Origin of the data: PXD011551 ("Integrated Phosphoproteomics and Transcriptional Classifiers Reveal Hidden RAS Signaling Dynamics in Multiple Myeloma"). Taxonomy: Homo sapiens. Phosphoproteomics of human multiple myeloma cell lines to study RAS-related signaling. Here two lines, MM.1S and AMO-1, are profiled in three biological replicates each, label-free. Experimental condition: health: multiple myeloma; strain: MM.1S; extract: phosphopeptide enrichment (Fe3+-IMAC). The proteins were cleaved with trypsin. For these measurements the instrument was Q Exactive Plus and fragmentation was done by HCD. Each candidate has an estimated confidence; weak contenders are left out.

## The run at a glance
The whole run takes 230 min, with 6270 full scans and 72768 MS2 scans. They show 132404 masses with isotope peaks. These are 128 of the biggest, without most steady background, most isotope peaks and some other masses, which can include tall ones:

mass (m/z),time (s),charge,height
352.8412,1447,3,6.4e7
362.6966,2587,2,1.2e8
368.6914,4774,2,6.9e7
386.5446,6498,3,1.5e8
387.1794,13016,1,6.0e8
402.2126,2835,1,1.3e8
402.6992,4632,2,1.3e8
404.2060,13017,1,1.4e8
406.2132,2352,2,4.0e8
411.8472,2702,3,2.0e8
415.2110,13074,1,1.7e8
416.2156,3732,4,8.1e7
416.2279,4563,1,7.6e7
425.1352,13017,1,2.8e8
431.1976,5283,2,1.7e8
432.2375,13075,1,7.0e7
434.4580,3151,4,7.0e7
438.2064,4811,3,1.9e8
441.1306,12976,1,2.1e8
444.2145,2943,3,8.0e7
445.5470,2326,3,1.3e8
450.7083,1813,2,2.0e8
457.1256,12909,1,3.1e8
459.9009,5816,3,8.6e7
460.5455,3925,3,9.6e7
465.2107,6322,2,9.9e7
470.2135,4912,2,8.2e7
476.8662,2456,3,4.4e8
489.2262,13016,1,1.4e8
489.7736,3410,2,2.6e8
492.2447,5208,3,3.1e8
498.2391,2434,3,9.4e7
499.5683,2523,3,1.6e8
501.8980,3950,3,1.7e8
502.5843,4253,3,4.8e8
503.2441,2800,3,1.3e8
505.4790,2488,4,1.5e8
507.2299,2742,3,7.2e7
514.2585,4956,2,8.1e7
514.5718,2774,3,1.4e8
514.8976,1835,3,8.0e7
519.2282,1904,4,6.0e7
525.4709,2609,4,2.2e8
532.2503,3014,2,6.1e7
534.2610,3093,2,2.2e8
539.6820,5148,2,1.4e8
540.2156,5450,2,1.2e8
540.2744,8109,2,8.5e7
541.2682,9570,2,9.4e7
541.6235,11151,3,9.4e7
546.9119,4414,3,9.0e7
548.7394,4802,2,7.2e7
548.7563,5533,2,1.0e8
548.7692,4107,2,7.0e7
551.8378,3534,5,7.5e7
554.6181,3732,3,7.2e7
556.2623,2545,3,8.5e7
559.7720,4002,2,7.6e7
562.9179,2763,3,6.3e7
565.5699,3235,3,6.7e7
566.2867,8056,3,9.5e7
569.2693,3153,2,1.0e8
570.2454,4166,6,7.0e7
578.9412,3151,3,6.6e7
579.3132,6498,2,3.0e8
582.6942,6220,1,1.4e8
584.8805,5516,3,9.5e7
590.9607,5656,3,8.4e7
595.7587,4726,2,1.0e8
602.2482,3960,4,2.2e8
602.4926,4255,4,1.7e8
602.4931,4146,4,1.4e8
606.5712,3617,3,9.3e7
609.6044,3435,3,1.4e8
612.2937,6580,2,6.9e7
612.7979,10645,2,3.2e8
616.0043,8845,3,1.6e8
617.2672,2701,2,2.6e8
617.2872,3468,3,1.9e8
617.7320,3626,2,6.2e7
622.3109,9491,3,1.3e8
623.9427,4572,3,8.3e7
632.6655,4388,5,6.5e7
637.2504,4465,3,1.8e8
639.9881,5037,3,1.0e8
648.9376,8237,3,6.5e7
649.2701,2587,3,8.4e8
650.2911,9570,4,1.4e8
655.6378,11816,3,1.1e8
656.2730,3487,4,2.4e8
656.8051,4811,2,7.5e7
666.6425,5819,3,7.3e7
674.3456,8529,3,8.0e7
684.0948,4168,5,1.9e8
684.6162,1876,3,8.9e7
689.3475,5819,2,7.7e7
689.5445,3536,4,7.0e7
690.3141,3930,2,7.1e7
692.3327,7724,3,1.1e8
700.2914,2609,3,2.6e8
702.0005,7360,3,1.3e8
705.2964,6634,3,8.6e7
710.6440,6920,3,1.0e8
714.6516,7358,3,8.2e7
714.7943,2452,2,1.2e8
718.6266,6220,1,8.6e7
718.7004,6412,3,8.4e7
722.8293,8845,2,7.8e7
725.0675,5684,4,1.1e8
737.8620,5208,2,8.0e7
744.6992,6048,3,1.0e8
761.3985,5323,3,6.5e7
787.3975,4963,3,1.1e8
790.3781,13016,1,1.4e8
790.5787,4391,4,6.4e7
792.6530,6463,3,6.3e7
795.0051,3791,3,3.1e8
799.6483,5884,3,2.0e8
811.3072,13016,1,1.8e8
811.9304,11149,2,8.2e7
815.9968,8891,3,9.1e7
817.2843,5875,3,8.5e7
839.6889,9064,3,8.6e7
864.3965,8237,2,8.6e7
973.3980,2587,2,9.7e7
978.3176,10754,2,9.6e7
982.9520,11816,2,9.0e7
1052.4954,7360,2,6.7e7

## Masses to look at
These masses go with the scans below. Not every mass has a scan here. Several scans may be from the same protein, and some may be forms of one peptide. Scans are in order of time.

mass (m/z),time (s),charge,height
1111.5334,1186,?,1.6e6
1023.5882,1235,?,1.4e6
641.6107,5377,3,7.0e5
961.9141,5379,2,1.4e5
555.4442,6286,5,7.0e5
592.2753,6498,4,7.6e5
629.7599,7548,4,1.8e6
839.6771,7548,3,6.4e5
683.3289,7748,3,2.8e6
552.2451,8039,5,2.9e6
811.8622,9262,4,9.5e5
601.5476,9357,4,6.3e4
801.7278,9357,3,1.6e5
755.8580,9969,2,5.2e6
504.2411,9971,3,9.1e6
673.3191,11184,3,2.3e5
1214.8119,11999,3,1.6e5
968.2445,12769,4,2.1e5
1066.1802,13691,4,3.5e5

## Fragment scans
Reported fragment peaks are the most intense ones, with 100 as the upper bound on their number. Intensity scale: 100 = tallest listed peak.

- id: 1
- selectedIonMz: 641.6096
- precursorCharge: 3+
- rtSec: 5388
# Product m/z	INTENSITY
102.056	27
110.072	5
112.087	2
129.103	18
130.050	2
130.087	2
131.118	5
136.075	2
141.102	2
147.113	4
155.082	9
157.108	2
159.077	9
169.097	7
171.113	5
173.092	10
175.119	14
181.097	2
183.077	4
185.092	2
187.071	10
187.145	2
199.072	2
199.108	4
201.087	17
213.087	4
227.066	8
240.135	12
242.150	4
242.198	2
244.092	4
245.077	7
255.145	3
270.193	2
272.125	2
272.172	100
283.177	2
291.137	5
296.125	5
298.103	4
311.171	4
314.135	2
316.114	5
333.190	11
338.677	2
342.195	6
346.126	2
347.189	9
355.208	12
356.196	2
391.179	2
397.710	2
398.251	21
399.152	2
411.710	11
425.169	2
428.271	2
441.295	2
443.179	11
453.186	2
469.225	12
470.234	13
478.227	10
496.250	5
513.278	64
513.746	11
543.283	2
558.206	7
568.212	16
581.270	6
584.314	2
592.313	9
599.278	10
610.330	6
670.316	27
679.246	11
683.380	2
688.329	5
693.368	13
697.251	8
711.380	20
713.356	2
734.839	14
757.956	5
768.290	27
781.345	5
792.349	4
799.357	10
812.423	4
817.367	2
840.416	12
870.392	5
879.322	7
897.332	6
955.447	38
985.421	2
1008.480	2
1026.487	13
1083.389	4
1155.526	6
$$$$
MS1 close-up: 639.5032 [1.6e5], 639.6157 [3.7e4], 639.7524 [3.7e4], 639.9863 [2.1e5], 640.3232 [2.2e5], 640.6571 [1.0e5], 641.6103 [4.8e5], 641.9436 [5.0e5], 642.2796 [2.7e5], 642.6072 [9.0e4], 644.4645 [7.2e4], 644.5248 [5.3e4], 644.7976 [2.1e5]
First choice: RIQDPTEDAEAEDT(+79.97)PR, almost certain, 99%
Explained peaks: y2 at 272.172; b4 at 513.278; b8 at 955.447; y6 at 768.290; E immonium at 102.056; y6-H3PO4 at 670.316; b3 at 398.251; b6 at 711.380; int(AE) at 201.087; y4 at 568.212; y1 at 175.119; y4-H3PO4 at 470.234; b6-H2O at 693.368; b9 at 1026.487; b7 at 840.416; b8-H2O^2 at 469.225; y3-H3PO4 at 355.208; b9^2 at 513.746; b7-H2O^2 at 411.710; int(DPTE) at 443.179; y5-H2O at 679.246; b8^2 at 478.227; y7-H3PO4 at 799.357; int(AE-CO) at 173.092; int(DA) at 187.071; y5-H3PO4 at 599.278; b6-H2O^2 at 347.189; int(DA-CO) at 159.077; int(ED-H2O) at 227.066; y5 at 697.251; int(ED) at 245.077; y7-H2O at 879.322; b10 at 1155.526; y7 at 897.332; b5 at 610.330; b4-NH3 at 496.250; y8-H3PO4 at 870.392; int(DPT-H2O) at 296.125; int(PT-CO) at 171.113; int(EDA) at 316.114; a7 at 812.423; int(EDA-H2O) at 298.103; int(PT) at 199.108; int(QD) at 244.092; int(AE-H2O) at 183.077; y9 at 1083.389; int(IQ) at 242.150; int(DP) at 213.087; y2-NH3 at 255.145; y3 at 453.186; b2 at 270.193; int(PT-H2O) at 181.097; int(AEA) at 272.125; int(DP-CO) at 185.092; b6^2 at 356.196; y9-H3PO4 at 985.421; int(TED) at 346.126; y1-H2O at 157.108; b9-H2O at 1008.480; a6 at 683.380; R-NH3 immonium at 112.087; a2 at 242.198; int(DPT) at 314.135

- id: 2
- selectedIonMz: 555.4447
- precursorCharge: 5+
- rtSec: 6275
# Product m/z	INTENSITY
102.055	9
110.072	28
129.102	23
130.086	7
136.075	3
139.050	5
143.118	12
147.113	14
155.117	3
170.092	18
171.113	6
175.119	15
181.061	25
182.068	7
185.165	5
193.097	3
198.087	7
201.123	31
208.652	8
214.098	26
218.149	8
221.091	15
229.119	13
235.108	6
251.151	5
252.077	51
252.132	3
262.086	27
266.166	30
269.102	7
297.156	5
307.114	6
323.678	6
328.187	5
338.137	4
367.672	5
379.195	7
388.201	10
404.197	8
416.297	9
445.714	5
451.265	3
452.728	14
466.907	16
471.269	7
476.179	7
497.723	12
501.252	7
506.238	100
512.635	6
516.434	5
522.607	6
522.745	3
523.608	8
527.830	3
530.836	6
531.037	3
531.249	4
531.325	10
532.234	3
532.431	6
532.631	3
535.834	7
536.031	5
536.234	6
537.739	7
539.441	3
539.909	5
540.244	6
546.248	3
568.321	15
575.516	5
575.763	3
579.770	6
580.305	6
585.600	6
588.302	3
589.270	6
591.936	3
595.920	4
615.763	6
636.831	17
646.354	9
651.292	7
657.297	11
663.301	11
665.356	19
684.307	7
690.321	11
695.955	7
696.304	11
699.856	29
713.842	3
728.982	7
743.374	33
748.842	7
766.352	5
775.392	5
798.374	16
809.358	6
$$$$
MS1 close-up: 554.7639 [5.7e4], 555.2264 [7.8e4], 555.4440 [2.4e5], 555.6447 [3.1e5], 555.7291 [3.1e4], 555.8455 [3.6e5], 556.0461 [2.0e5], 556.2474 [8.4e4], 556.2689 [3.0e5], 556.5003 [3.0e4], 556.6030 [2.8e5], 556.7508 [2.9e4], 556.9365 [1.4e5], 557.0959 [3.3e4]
First choice: NM(+15.99)VDLVNTHHLHSSS(+79.97)DDEDDRLK, about even, 55%; alternatively NM(+15.99)VDLVNTHHLHS(+79.97)SSDDEDDRLK, less likely, 20%; alternatively NM(+15.99)VDLVNTHHLHSS(+79.97)SDDEDDRLK, less likely, 15%; alternatively NM(+15.99)VDLVNT(+79.97)HHLHSSSDDEDDRLK, less likely, 5%
Positional isomers that this scan does not fully resolve.
Explained peaks for the first candidate: y4^2 at 266.166; H immonium at 110.072; b2 at 262.086; y1-H2O at 129.102; y1 at 147.113; y4 at 531.325; y6^2 at 388.201; y5 at 646.354; E immonium at 102.055; y3 at 416.297; y3^2 at 208.652; y9-H3PO4^2 at 537.739; y1-NH3 at 130.086; b2-CH4SO at 198.087; b4 at 476.179; y6-H2O^2 at 379.195; y17^3 at 695.955; y18^3 at 728.982; y5^2 at 323.678; b5 at 589.270; b3-CH4SO at 297.156; y6 at 775.392; y7^2 at 445.714; int(VDL) at 328.187; y22^5 at 532.631

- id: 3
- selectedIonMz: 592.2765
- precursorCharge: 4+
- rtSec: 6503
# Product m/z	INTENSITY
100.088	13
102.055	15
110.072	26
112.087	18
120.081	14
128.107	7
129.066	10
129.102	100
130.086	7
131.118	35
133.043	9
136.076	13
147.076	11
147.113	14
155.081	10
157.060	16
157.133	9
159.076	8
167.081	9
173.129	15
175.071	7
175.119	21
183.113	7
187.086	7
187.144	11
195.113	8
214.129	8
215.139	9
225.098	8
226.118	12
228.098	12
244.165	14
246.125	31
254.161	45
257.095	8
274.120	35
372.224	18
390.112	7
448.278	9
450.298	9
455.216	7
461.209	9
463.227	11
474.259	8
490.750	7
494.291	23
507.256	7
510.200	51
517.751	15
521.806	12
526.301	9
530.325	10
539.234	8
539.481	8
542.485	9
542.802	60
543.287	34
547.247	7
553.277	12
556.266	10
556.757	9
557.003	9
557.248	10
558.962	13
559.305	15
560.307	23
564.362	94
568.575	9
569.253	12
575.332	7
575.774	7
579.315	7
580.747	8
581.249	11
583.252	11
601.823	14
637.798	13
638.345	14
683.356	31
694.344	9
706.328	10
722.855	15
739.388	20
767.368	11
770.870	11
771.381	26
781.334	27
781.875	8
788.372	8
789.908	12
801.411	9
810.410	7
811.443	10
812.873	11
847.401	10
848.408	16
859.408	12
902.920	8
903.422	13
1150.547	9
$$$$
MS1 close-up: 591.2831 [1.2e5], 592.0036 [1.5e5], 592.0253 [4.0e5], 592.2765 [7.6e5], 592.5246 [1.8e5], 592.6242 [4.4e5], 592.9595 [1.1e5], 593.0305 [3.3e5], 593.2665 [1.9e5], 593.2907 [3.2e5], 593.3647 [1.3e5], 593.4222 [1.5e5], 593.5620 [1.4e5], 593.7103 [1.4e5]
First choice: LC(+57.02)SSAETLES(+79.97)HPDIGKSTPQK with an M+1 precursor, less likely, 15%; alternatively LC(+57.02)SSAETLESHPDIGKST(+79.97)PQK with an M+1 precursor, less likely, 15%; alternatively LC(+57.02)SSAETLESHPDIGKS(+79.97)TPQK with an M+1 precursor, less likely, 10%; alternatively LC(+57.02)SSAET(+79.97)LESHPDIGKSTPQK with an M+1 precursor, less likely, 5%; alternatively something unlisted, about even, 55%
Positional isomers that this scan does not fully resolve.
Explained peaks for the first candidate: y1-H2O at 129.102; b2 at 274.120; y5-NH3 at 543.287; a2 at 246.125; H immonium at 110.072; y5 at 560.307; y3 at 372.224; E immonium at 102.055; y1 at 147.113; y15^2 at 859.408; C(cam) immonium at 133.043; y1-NH3 at 130.086; y15-H3PO4^2 at 810.410

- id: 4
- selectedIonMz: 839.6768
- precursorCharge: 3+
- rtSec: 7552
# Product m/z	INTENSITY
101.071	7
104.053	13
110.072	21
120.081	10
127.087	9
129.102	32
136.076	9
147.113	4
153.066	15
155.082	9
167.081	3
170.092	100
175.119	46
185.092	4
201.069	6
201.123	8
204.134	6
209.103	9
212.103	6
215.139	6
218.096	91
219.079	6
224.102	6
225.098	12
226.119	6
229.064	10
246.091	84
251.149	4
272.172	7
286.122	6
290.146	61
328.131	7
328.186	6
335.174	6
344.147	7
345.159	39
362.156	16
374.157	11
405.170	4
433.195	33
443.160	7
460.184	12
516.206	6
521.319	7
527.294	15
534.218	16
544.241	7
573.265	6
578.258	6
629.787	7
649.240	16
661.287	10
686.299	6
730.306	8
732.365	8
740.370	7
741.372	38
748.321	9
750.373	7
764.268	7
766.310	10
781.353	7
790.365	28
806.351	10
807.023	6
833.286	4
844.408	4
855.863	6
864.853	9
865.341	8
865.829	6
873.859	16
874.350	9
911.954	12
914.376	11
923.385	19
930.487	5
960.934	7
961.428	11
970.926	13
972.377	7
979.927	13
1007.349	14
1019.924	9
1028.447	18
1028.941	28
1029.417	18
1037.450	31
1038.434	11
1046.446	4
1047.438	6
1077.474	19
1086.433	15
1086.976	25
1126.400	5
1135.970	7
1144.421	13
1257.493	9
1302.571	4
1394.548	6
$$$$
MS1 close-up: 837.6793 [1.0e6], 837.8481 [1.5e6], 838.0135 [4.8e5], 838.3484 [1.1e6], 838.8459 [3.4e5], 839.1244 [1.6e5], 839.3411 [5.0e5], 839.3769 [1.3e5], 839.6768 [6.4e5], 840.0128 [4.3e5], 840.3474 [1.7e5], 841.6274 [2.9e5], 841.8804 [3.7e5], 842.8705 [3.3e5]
First choice: NMVDLVNTHHLHS(+79.97)SSDDEDDR with an M+1 precursor, about even, 45%; alternatively NMVDLVNTHHLHSSS(+79.97)DDEDDR with an M+1 precursor, less likely, 25%; alternatively NMVDLVNTHHLHSS(+79.97)SDDEDDR with an M+1 precursor, less likely, 25%
Positional isomers that this scan does not fully resolve.
Explained peaks for the first candidate: a2 at 218.096; b2 at 246.091; y2 at 290.146; y1 at 175.119; b3 at 345.159; y18-H3PO4^2 at 1037.450; y19-H3PO4^2 at 1086.976; H immonium at 110.072; y16-H3PO4^2 at 923.385; y4 at 534.218; y5 at 649.240; y15-H3PO4^2 at 873.859; y18^2 at 1086.433; y9-H3PO4 at 1007.349; M immonium at 104.053; y17-H3PO4^2 at 979.927; y10-H3PO4 at 1144.421; b4 at 460.184; b2-NH3 at 229.064; y13-H3PO4^2 at 766.310; y11-H3PO4 at 1257.493; y17-H2O^2 at 1019.924; b3-NH3 at 328.131; y16^2 at 972.377; b4-NH3 at 443.160; y6 at 764.268; y19^2 at 1135.970; int(VDL) at 328.186; y4-H2O at 516.206; y12-H3PO4 at 1394.548; y14^2 at 865.829; b5 at 573.265; y3 at 405.170; y7-H2O at 833.286; int(HL) at 251.149

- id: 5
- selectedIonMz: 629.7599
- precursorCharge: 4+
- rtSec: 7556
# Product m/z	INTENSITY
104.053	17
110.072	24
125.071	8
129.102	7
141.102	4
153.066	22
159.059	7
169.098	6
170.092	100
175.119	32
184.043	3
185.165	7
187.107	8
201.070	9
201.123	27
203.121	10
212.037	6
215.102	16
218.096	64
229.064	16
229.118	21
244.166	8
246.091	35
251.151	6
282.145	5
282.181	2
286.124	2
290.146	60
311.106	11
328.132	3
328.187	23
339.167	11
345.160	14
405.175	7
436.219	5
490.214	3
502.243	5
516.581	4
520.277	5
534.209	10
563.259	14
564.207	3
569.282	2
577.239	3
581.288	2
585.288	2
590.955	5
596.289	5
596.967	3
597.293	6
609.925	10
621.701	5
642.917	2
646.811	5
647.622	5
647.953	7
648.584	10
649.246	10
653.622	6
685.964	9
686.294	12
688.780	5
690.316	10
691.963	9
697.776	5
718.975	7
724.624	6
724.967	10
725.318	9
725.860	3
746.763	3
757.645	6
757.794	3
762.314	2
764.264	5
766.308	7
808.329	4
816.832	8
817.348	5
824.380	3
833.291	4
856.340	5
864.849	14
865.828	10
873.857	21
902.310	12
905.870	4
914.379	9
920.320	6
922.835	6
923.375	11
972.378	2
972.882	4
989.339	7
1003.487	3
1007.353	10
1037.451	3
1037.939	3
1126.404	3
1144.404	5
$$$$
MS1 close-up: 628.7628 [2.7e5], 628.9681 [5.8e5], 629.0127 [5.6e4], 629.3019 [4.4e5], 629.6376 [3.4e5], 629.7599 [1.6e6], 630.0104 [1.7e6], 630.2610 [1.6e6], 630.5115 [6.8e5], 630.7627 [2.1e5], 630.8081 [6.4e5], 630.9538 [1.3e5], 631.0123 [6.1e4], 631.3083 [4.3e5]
First choice: NMVDLVNTHHLHSSS(+79.97)DDEDDR, more likely than not, 75%; alternatively NMVDLVNTHHLHSS(+79.97)SDDEDDR, less likely, 20%
Positional isomers that this scan does not fully resolve.
Explained peaks for the first candidate: a2 at 218.096; y2 at 290.146; b2 at 246.091; y1 at 175.119; int(DL-CO) at 201.123; H immonium at 110.072; int(VDL) at 328.187; y15-H3PO4^2 at 873.857; int(DL) at 229.118; M immonium at 104.053; b2-NH3 at 229.064; int(VD) at 215.102; b3 at 345.160; y17^3 at 686.294; y16-H3PO4^2 at 923.375; y9-H3PO4 at 1007.353; y14^2 at 865.828; y5 at 649.246; y16^3 at 648.584; y4 at 534.209; y14-H3PO4^2 at 816.832; int(VD-CO) at 187.107; y3 at 405.175; y13-H3PO4^2 at 766.308; y8-H3PO4 at 920.320; y19^3 at 757.645; y18^3 at 724.624; int(HL) at 251.151; y15^2 at 922.835; y10-H3PO4 at 1144.404; y10^2 at 621.701; y6 at 764.264; y12-H3PO4^2 at 697.776; y16^2 13C at 972.882; y7-H3PO4 at 833.291; b3-NH3 at 328.132; int(NTHH) at 490.214; y18-H3PO4^2 at 1037.451; y12^2 at 746.763; y16^2 at 972.378; b10^2 at 581.288

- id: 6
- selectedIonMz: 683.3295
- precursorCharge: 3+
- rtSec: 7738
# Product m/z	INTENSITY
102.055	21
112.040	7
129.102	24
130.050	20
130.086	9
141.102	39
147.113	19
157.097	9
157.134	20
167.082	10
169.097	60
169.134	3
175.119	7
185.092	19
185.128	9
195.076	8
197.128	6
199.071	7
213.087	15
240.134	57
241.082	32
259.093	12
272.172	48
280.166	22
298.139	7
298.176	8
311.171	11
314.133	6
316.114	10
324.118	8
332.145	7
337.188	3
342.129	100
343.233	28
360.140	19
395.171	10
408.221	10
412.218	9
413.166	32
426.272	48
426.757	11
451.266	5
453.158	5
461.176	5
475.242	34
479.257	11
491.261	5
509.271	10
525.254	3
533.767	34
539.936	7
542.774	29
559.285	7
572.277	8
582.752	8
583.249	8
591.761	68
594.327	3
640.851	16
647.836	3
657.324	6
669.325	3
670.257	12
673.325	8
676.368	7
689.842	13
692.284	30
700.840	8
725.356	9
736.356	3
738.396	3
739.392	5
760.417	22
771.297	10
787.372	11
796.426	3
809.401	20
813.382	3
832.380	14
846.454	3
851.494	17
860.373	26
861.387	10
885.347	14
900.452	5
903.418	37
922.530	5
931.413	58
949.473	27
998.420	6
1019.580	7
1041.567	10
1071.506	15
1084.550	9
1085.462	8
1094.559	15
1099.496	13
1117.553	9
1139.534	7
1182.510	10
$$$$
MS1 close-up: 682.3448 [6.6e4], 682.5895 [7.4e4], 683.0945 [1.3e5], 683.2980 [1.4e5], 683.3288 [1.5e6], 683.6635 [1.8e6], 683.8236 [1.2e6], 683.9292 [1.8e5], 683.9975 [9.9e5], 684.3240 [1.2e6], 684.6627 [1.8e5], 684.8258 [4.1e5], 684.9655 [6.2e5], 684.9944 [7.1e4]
First choice: unknown

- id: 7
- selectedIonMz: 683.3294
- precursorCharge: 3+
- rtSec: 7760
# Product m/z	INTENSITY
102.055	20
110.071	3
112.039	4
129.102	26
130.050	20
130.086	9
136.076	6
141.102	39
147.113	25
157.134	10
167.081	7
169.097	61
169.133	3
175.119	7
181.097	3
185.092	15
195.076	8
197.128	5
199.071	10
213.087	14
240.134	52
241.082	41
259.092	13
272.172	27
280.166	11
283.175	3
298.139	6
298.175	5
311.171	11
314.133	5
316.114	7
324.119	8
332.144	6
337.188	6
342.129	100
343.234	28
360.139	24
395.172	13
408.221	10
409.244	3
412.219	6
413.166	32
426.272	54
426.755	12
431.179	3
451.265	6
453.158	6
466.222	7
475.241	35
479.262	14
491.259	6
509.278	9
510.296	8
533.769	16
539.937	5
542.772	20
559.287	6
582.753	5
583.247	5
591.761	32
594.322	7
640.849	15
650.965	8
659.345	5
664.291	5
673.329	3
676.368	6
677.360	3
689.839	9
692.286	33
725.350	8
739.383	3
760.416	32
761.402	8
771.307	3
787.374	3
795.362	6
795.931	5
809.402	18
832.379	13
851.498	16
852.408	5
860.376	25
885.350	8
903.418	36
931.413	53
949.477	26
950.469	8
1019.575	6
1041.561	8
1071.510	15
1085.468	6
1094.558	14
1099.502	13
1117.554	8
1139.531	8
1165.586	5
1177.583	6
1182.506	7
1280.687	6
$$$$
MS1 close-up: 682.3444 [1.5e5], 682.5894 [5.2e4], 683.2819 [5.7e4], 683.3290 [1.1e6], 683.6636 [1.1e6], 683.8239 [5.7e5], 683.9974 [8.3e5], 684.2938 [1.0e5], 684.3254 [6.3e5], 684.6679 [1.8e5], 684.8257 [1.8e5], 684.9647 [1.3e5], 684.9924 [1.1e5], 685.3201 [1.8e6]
First choice: unidentified

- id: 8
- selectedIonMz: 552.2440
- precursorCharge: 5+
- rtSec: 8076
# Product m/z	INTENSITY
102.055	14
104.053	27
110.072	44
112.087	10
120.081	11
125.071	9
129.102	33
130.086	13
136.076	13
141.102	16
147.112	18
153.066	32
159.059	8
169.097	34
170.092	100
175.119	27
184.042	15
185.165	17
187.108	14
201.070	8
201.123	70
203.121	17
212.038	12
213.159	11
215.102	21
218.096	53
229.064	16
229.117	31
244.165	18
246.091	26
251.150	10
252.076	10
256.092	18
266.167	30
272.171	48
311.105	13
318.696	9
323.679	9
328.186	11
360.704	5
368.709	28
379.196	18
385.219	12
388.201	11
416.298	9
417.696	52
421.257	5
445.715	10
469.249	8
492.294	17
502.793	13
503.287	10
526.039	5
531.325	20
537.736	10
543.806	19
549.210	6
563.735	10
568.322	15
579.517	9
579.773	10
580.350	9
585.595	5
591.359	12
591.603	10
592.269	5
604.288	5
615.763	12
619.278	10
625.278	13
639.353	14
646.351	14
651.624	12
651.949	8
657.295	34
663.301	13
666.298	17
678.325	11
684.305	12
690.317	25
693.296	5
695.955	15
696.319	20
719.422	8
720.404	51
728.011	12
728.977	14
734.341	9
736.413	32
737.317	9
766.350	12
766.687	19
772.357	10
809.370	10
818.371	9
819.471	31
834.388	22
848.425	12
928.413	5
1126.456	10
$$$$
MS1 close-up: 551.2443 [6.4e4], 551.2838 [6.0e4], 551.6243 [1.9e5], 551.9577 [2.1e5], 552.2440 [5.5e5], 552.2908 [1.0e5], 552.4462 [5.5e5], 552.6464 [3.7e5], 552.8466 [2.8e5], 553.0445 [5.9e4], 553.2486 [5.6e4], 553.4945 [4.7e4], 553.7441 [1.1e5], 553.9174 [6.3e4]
First choice: NMVDLVNTHHLHSSS(+79.97)DDEDDRLK, more likely than not, 65%; alternatively NMVDLVNTHHLHS(+79.97)SSDDEDDRLK, less likely, 20%; alternatively NMVDLVNTHHLHSS(+79.97)SDDEDDRLK, less likely, 15%
Positional isomers that this scan does not fully resolve.
Explained peaks for the first candidate: a2 at 218.096; H immonium at 110.072; y1-H2O at 129.102; y4^2 at 266.167; M immonium at 104.053; b2 at 246.091; y4 at 531.325; y6-H2O^2 at 379.196; y1 at 147.112; b2-NH3 at 229.064; y17^3 at 695.955; y18^3 at 728.977; E immonium at 102.055; y5 at 646.351; y1-NH3 at 130.086; int(DRL) at 385.219; int(VDL) at 328.186; y6^2 at 388.201; R-NH3 immonium at 112.087; y7^2 at 445.715; y9-H3PO4^2 at 537.736; y5^2 at 323.679; y14-H3PO4^2 at 818.371; y3 at 416.298; y12-H3PO4^2 at 693.296

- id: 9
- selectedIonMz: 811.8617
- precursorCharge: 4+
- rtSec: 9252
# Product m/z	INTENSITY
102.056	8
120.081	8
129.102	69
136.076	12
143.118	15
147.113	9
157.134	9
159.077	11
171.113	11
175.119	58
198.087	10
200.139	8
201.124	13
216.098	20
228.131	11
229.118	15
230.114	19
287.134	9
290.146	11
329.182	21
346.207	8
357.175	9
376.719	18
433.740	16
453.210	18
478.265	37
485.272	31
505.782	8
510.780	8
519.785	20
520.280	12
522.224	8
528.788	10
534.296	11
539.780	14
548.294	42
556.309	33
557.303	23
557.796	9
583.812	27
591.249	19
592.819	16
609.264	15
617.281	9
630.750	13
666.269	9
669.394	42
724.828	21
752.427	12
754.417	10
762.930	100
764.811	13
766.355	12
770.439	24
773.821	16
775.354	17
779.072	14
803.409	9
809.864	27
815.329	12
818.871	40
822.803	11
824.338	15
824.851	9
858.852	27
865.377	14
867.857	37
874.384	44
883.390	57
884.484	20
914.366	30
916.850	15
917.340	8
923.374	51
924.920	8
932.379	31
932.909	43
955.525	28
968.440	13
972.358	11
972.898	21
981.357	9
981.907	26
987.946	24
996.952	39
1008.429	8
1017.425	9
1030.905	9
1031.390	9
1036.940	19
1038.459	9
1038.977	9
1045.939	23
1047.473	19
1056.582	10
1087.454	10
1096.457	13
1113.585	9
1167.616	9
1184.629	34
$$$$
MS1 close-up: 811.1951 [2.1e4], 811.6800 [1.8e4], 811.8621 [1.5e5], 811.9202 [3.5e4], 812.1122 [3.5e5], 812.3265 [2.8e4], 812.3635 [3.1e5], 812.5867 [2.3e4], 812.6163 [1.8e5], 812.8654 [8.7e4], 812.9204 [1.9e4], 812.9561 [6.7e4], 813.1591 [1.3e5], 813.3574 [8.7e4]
First choice: KAEGVALTNATGAVESTSQAGDRGS(+79.97)VSS(+79.97)YDR, more likely than not, 65%; alternatively KAEGVALTNATGAVESTSQAGDRGS(+79.97)VS(+79.97)SYDR, less likely, 30%
Positional isomers that this scan does not fully resolve.
Explained peaks for the first candidate: y1 at 175.119; b12-H2O^2 at 548.294; b7 at 669.394; b10^2 at 478.265; y16-H3PO4^2 at 867.857; b13 at 1184.629; b6 at 556.309; b5 at 485.272; y17-H3PO4^2 at 932.379; b10 at 955.525; b13-H2O^2 at 583.812; y18-H3PO4^2 at 981.907; b8 at 770.439; b12^2 at 557.303; y20-H3PO4^2 at 1045.939; b3 at 329.182; b11-H2O^2 at 519.785; b9 at 884.484; int(TN) at 216.098; int(ATG) at 230.114; b8-H2O^2 at 376.719; y3 at 453.210; b9-H2O^2 at 433.740; y14-H3PO4^2 at 773.821; b13^2 at 592.819; y5-H3PO4 at 609.264; y15-H3PO4^2 at 824.338; int(VE) at 229.118; int(VA-CO) at 143.118; y16^2 at 916.850; int(VE-CO) at 201.124; y21-H3PO4^2 at 1096.457; y11-H3PO4^2 at 630.750; Y immonium at 136.076; b11-NH3^2 at 520.280; b8-H2O at 752.427; int(TG) at 159.077; y17-H2O^2 at 972.358; y2 at 290.146; int(VA) at 171.113; y14^2 at 822.803; b11^2 at 528.788; int(TN-H2O) at 198.087; y12-H3PO4^2 at 666.269; y18^2 at 1030.905; y19-H3PO4^2 at 1017.425; b12 at 1113.585; int(TNA) at 287.134; int(AEGV) at 357.175; E immonium at 102.056; b2 at 200.139

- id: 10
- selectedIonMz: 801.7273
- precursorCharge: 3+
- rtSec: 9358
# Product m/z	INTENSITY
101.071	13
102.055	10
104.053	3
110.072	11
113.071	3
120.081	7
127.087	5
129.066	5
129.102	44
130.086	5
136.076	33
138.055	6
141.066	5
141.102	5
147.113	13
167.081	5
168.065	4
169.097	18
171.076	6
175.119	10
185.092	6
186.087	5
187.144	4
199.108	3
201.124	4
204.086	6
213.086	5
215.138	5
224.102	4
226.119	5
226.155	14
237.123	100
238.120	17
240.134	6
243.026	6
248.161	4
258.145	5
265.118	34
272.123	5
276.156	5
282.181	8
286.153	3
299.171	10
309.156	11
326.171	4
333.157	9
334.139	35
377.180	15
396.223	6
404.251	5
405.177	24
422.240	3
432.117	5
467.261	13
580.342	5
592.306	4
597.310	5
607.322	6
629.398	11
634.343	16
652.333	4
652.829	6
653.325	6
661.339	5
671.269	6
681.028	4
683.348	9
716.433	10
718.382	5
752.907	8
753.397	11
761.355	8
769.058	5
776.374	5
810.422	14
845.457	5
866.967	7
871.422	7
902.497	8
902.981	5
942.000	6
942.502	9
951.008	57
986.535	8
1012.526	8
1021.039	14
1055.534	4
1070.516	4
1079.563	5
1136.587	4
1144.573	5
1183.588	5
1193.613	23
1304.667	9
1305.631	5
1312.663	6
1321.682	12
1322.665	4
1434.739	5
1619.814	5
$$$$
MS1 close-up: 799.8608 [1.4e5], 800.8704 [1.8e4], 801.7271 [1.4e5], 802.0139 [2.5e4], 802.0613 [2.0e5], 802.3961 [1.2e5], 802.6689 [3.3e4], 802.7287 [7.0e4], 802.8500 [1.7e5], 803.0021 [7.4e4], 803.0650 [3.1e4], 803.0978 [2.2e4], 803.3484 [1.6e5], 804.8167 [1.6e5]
First choice: TYS(+79.97)APAINAIQGGSFESPKKEK, almost certain, 99%
Explained peaks: a2 at 237.123; y18^2 at 951.008; y1-H2O at 129.102; b3-H3PO4 at 334.139; b2 at 265.118; Y immonium at 136.076; b4-H3PO4 at 405.177; y11 at 1193.613; int(AP) at 169.097; y20-H3PO4^2 at 1021.039; y15^2 at 810.422; int(PK) at 226.155; y1 at 147.113; Q immonium at 101.071; int(PAINA) at 467.261; y12 at 1321.682; y5 at 629.398; y14^2 at 753.397; y6 at 716.433; E immonium at 102.055; int(AIN) at 299.171; y12-NH3 at 1304.667; y18-NH3^2 at 942.502; int(PAI) at 282.181; y19^2 at 986.535; y17^2 at 902.497; y16^2 at 866.967; F immonium at 120.081; b9-H3PO4 at 871.422; int(APA) at 240.134; y12-NH3^2 13C at 653.325; int(PAIN) at 396.223; y12-NH3^2 at 652.829; y18-H2O^2 at 942.000; int(SP) at 185.092; int(PAINAI) at 580.342; y2-H2O at 258.145; y2 at 276.156; int(AP-CO) at 141.102; y13 at 1434.739; y1-NH3 at 130.086; p-H3PO4^3 at 769.058; int(SP-H2O) at 167.081; int(NA) at 186.087; y12^2 at 661.339; y7 at 845.457; y15 at 1619.814; y3 at 404.251; y11^2 at 597.310; b3 at 432.117; y9 at 1079.563; y12-H2O^2 at 652.333; y10 at 1136.587

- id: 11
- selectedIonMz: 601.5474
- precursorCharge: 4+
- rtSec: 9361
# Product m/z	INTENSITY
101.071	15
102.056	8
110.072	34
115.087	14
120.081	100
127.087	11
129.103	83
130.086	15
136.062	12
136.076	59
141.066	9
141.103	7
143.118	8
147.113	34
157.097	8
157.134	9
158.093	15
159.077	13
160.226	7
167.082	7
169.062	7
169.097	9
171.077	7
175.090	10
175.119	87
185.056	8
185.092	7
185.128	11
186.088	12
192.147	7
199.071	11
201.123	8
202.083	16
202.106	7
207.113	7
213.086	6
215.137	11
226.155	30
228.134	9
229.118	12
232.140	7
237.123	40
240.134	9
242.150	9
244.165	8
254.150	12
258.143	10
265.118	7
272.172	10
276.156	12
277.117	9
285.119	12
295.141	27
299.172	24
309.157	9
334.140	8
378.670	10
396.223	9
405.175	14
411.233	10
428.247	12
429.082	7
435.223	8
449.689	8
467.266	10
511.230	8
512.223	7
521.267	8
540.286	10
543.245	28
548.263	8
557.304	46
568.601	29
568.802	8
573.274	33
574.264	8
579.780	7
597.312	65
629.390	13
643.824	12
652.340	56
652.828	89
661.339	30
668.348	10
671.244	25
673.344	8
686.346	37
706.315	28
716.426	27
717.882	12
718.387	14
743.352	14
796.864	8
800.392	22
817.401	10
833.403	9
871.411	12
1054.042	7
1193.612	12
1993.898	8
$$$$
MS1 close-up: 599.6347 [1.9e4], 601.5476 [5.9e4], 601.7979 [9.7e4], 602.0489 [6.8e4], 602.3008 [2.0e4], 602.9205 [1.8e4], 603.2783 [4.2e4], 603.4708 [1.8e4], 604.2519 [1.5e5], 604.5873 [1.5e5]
The same neutral mass as scan 10, in a different charge state and at about the same time. Shared peaks include scan 10's b2, y1, y2, y5, y6, y11, y11^2 and y12^2.
First choice: TYS(+79.97)APAINAIQGGSFESPKKEK, highly likely, 90%; alternatively T(+79.97)YSAPAINAIQGGSFESPKKEK, less likely, 10%
Positional isomers that this scan does not fully resolve.
Explained peaks for the first candidate: F immonium at 120.081; y12-NH3^2 at 652.828; y1-H2O at 129.103; y11^2 at 597.312; Y immonium at 136.076; y12-H2O^2 at 652.340; a2 at 237.123; b7-H3PO4 at 686.346; y1 at 147.113; b6-H3PO4 at 573.274; int(PK) at 226.155; y12^2 at 661.339; y6 at 716.426; b6 at 671.244; int(AIN) at 299.172; b8-H3PO4 at 800.392; int(GGS) at 202.083; Q immonium at 101.071; int(NA-CO) at 158.093; y1-NH3 at 130.086; b4-H3PO4 at 405.175; y13^2 13C at 718.387; y5 at 629.390; y13^2 at 717.882; int(NA) at 186.088; y11 at 1193.612; y2 at 276.156; int(AI) at 185.128; y2-H2O at 258.143; y9^2 at 540.286; int(AI-CO) at 157.134; int(AP) at 169.097; int(PAIN) at 396.223; int(FE) at 277.117; int(IN) at 228.134; int(IQ) at 242.150; int(APA) at 240.134; y10^2 at 568.802; int(SP-CO) at 157.097; E immonium at 102.056; b3-H3PO4 at 334.140; b2 at 265.118; int(SP-H2O) at 167.082; int(AP-CO) at 141.103; int(SP) at 185.092

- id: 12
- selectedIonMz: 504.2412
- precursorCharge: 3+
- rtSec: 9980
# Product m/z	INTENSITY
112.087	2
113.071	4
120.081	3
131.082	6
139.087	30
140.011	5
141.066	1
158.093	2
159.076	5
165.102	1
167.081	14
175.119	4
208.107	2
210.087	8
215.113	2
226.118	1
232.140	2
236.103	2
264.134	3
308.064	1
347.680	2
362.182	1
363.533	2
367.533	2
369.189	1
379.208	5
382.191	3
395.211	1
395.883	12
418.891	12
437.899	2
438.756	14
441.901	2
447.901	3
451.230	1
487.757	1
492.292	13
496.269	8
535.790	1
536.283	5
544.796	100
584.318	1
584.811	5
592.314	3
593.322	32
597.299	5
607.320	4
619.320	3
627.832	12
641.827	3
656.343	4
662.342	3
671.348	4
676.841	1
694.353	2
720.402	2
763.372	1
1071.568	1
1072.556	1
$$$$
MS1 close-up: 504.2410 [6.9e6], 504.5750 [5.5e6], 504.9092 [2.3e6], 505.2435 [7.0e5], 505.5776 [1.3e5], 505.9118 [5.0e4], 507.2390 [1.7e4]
First choice: ASS(+79.97)PPDRIDIFGR, almost certain, 99%
Explained peaks: y9^2 at 544.796; y10^2 at 593.322; y7^2 at 438.756; y4 at 492.292; y10^3 at 395.883; y11-H3PO4^2 at 627.832; y8^2 at 496.269; a2 at 131.082; y9-NH3^2 at 536.283; b2 at 159.076; y10-NH3^2 at 584.811; y3 at 379.208; int(PDRID) at 597.299; y1 at 175.119; y12-H3PO4^2 at 671.348; y5 at 607.320; F immonium at 120.081; y6 at 720.402; int(PPDRID) at 694.353; y1-NH3 at 158.093; y2 at 232.140; y2-NH3 at 215.113; R-NH3 immonium at 112.087; b3-H2O at 308.064; y10-H2O^2 at 584.318; y3-NH3 at 362.182; b2-H2O at 141.066; y9-H2O^2 at 535.790; int(PDR) at 369.189; y8-NH3^2 at 487.757

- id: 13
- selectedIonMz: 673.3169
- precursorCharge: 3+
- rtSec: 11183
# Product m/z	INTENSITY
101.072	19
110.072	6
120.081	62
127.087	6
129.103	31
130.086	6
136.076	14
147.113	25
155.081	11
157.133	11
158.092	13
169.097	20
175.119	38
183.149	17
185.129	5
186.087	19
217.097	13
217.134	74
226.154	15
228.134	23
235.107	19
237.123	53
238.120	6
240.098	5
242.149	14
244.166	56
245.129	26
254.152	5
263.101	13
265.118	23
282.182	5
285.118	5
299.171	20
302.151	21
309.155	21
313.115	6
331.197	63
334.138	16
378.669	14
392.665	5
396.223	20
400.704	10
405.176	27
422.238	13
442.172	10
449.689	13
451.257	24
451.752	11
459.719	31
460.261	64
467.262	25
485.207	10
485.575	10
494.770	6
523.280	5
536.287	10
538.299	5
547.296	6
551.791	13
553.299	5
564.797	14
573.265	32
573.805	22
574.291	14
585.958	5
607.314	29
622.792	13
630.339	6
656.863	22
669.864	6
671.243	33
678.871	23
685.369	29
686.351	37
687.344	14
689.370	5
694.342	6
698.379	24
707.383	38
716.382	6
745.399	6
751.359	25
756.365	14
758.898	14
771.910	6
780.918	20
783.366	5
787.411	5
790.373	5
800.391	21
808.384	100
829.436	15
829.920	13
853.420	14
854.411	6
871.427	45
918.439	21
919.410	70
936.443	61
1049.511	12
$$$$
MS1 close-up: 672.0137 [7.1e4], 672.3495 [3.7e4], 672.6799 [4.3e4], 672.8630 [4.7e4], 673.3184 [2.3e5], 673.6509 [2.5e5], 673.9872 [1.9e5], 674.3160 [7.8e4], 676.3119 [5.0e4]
Compared with scan 10, the neutral mass is about 385.23 Da lighter. Shared peaks include that scan's b2 and y1. Shifted by that mass: scan 10's y5 to 244.166 (y2 here), y6 to 331.197 (y3 here), y9 to 694.342 (y6 here), y10 to 751.359 (y7 here), y11 to 808.384 (y8 here).
First choice: TYS(+79.97)APAINAIQGGSFESPK, highly likely, 90%; alternatively T(+79.97)YSAPAINAIQGGSFESPK, less likely, 5%
Positional isomers that this scan does not fully resolve.
Explained peaks for the first candidate: y8 at 808.384; y9-NH3 at 919.410; y3 at 331.197; F immonium at 120.081; y9 at 936.443; y2 at 244.166; a2 at 237.123; b9-H3PO4 at 871.427; b7-H3PO4 at 686.351; b6 at 671.243; b6-H3PO4 at 573.265; y1-H2O at 129.103; y9-H2O^2 at 459.719; y5 at 607.314; b4-H3PO4 at 405.176; int(PAINA) at 467.262; y1 at 147.113; y7 at 751.359; b2 at 265.118; int(IN) at 228.134; y9-H2O at 918.439; b8-H3PO4 at 800.391; int(PAIN) at 396.223; int(AP) at 169.097; int(AIN) at 299.171; Q immonium at 101.072; int(SF) at 235.107; int(NA) at 186.087; b3-H3PO4 at 334.138; y2-H2O at 226.154; int(IQ) at 242.149; Y immonium at 136.076; int(SF-H2O) at 217.097; int(NA-CO) at 158.092; int(AI-CO) at 157.133; y6 at 694.342; y1-NH3 at 130.086; y8-H2O at 790.373; int(AI) at 185.129; int(PAI) at 282.182

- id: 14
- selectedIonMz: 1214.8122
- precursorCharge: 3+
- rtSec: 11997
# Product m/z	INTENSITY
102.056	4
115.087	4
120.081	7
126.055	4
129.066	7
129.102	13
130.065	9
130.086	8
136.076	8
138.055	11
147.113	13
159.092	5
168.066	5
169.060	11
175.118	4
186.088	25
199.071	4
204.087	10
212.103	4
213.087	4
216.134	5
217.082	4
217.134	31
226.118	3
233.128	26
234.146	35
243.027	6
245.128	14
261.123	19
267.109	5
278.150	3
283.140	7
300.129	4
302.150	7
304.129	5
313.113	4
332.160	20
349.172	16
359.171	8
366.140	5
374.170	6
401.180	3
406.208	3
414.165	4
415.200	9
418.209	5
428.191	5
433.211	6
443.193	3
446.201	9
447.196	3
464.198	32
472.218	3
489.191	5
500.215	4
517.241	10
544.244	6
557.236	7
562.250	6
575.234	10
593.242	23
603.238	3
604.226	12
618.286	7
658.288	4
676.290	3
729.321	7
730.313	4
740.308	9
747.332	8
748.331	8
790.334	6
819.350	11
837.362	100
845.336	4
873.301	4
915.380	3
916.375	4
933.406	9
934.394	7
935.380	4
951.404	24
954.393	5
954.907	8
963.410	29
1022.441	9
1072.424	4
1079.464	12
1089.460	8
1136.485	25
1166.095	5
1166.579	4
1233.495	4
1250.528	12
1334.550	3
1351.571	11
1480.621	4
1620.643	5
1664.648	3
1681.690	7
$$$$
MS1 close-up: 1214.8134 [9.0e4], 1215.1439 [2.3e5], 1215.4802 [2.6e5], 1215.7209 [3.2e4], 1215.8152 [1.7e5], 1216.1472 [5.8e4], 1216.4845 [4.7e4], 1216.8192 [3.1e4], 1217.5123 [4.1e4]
First choice: GQPYATEWSDDES(+79.97)GNPFGGSETNGGANPFEDDSK, about even, 55%; alternatively GQPYATEWS(+79.97)DDESGNPFGGSETNGGANPFEDDSK, about even, 45%
Positional isomers that this scan does not fully resolve.
Explained peaks for the first candidate: y7 at 837.362; y2 at 234.146; y4 at 464.198; int(PF-CO) at 217.134; y19^2 at 963.410; int(PY-CO) at 233.128; b2 at 186.088; y11 at 1136.485; y8 at 951.404; y5 at 593.242; int(PYA) at 332.160; int(PY) at 261.123; y3 at 349.172; int(PF) at 245.128; y1-H2O at 129.102; y1 at 147.113; y12 at 1250.528; y10 at 1079.464; int(PFEDD) at 604.226; y7-H2O at 819.350; y13 at 1351.571; b2-NH3 at 169.060; b5 at 517.241; y5-H2O at 575.234; b4 at 446.201; y6 at 740.308; y9 at 1022.441; b8 at 933.406; y1-NH3 at 130.086; Y immonium at 136.076; int(PYATEW) at 748.331; int(NPF) at 359.171; b7 at 747.332; int(PFG) at 302.150; F immonium at 120.081; int(GA) at 129.066; y17 at 1681.690; b6 at 618.286; b3 at 283.140; b7-H2O at 729.321; int(PFE) at 374.170; int(PYAT) at 433.211; int(PYATE) at 562.250; b4-H2O at 428.191; W immonium at 159.092; y2-H2O at 216.134; a4 at 418.209; b5-NH3 at 500.215; y14 at 1480.621; int(SE) at 217.082; int(SE-H2O) at 199.071; int(NP) at 212.103; int(NGGA) at 300.129; E immonium at 102.056; y12-NH3 at 1233.495; b8-NH3 at 916.375; y13^2 at 676.290; y13-NH3 at 1334.550; int(QP) at 226.118

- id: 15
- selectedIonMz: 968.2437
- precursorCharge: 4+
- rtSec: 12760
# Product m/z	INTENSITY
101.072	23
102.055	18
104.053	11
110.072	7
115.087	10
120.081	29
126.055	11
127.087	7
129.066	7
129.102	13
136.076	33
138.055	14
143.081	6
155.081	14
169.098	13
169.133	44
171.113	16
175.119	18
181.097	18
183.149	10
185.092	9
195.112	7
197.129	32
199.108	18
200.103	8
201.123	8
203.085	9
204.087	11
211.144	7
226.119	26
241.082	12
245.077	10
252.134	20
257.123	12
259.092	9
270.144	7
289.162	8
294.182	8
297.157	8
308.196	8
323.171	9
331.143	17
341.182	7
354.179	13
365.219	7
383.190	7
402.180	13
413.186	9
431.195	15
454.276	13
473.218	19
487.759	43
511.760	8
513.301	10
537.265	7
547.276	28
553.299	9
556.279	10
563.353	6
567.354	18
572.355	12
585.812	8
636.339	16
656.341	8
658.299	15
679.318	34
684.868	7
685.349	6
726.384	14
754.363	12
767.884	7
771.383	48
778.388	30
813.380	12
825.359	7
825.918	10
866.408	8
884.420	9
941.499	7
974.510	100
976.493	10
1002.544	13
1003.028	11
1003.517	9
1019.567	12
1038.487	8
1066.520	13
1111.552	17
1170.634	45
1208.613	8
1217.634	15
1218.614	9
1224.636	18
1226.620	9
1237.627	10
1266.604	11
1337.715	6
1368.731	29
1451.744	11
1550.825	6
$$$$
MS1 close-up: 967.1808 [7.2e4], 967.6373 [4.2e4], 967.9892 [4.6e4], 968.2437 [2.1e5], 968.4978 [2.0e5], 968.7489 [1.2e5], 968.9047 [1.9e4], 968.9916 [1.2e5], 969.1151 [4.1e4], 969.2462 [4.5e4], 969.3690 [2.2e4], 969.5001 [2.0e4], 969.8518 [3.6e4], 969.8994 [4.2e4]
First choice: AMQAAGQIPATALLPTMTPDGLAVT(+79.97)PTPVPVVGSQMTR with an M+1 precursor, highly likely, 95%
Explained peaks: y9 at 974.510; b8 at 771.383; y11 at 1170.634; y9^2 at 487.759; y6 at 679.318; y7 at 778.388; y13 at 1368.731; Q immonium at 101.072; int(PAT-H2O) at 252.134; b5 at 473.218; y1 at 175.119; int(PATALL) at 567.354; b13 at 1224.636; b3 at 331.143; b12 at 1111.552; y12^2 at 636.339; y24-H3PO4^2 at 1217.634; int(PTMT) at 431.195; b7 at 658.299; y14-H3PO4^2 at 726.384; b4 at 402.180; y20-H3PO4^2 at 1002.544; b8-NH3 at 754.363; int(AGQ) at 257.123; y24^2 at 1266.604; M immonium at 104.053; int(PDGLAV) at 553.299; b2 at 203.085; int(AAG) at 200.103; int(PVP) at 294.182; y11^2 at 585.812; int(PDGL) at 383.190; y13^2 at 684.868; int(PAT) at 270.144; int(PATA) at 341.182; b14 at 1337.715; y15-H3PO4 at 1550.825

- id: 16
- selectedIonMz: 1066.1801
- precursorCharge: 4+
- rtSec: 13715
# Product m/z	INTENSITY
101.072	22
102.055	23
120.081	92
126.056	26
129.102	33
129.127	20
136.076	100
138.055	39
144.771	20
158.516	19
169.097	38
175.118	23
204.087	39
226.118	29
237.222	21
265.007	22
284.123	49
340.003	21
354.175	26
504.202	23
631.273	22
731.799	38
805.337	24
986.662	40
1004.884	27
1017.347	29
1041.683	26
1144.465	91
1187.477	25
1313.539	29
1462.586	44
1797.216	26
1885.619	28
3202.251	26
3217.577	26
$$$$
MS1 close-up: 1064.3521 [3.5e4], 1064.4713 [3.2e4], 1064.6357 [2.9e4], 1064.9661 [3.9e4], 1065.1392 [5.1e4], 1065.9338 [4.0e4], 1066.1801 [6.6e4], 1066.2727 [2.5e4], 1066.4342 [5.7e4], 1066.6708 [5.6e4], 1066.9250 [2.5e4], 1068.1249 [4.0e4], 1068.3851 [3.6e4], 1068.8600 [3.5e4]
First choice: none found

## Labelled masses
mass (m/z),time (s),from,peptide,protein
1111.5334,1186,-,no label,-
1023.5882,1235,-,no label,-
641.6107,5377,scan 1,RIQDPTEDAEAEDT(+79.97)PR,NSD2
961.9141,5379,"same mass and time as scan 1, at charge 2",RIQDPTEDAEAEDT(+79.97)PR,NSD2
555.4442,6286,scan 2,NM(+15.99)VDLVNTHHLHSSS(+79.97)DDEDDRLK (site uncertain),PPP6R1
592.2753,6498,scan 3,LC(+57.02)SSAETLES(+79.97)HPDIGKSTPQK with an M+1 precursor (only a guess),"NSD2, if the peptide is right"
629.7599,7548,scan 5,NMVDLVNTHHLHSSS(+79.97)DDEDDR (site uncertain),PPP6R1
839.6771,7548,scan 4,NMVDLVNTHHLHS(+79.97)SSDDEDDR with an M+1 precursor (site uncertain),PPP6R1
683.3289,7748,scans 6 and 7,no label,-
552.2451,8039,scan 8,NMVDLVNTHHLHSSS(+79.97)DDEDDRLK (site uncertain),PPP6R1
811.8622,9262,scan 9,KAEGVALTNATGAVESTSQAGDRGS(+79.97)VSS(+79.97)YDR (site uncertain),PACSIN1
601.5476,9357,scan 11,TYS(+79.97)APAINAIQGGSFESPKKEK (site uncertain),OSBPL3
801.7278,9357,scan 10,TYS(+79.97)APAINAIQGGSFESPKKEK,OSBPL3
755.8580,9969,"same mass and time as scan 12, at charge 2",ASS(+79.97)PPDRIDIFGR,ARGLU1
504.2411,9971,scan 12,ASS(+79.97)PPDRIDIFGR,ARGLU1
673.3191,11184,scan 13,TYS(+79.97)APAINAIQGGSFESPK (site uncertain),OSBPL3
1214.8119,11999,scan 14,GQPYATEWSDDES(+79.97)GNPFGGSETNGGANPFEDDSK (site uncertain),PACSIN1
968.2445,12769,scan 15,AMQAAGQIPATALLPTMTPDGLAVT(+79.97)PTPVPVVGSQMTR with an M+1 precursor,U2AF2
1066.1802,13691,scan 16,no label,-

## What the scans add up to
- Scans 2, 4, 5 and 8: 2 peptides of Serine/threonine-protein phosphatase 6 regulatory subunit 1 (PPP6R1, Q9UPN7). These scans cover residues 517-539 of its 881 residues.
- Scans 9 and 14: 2 peptides of Protein kinase C and casein kinase substrate in neurons protein 1 (PACSIN1, Q9BY11). These scans cover residues 322-386 of its 444 residues.
- Scans 10, 11 and 13: 2 peptides of Oxysterol-binding protein-related protein 3 (OSBPL3, Q9H4L5). These scans cover residues 249-270 of its 887 residues.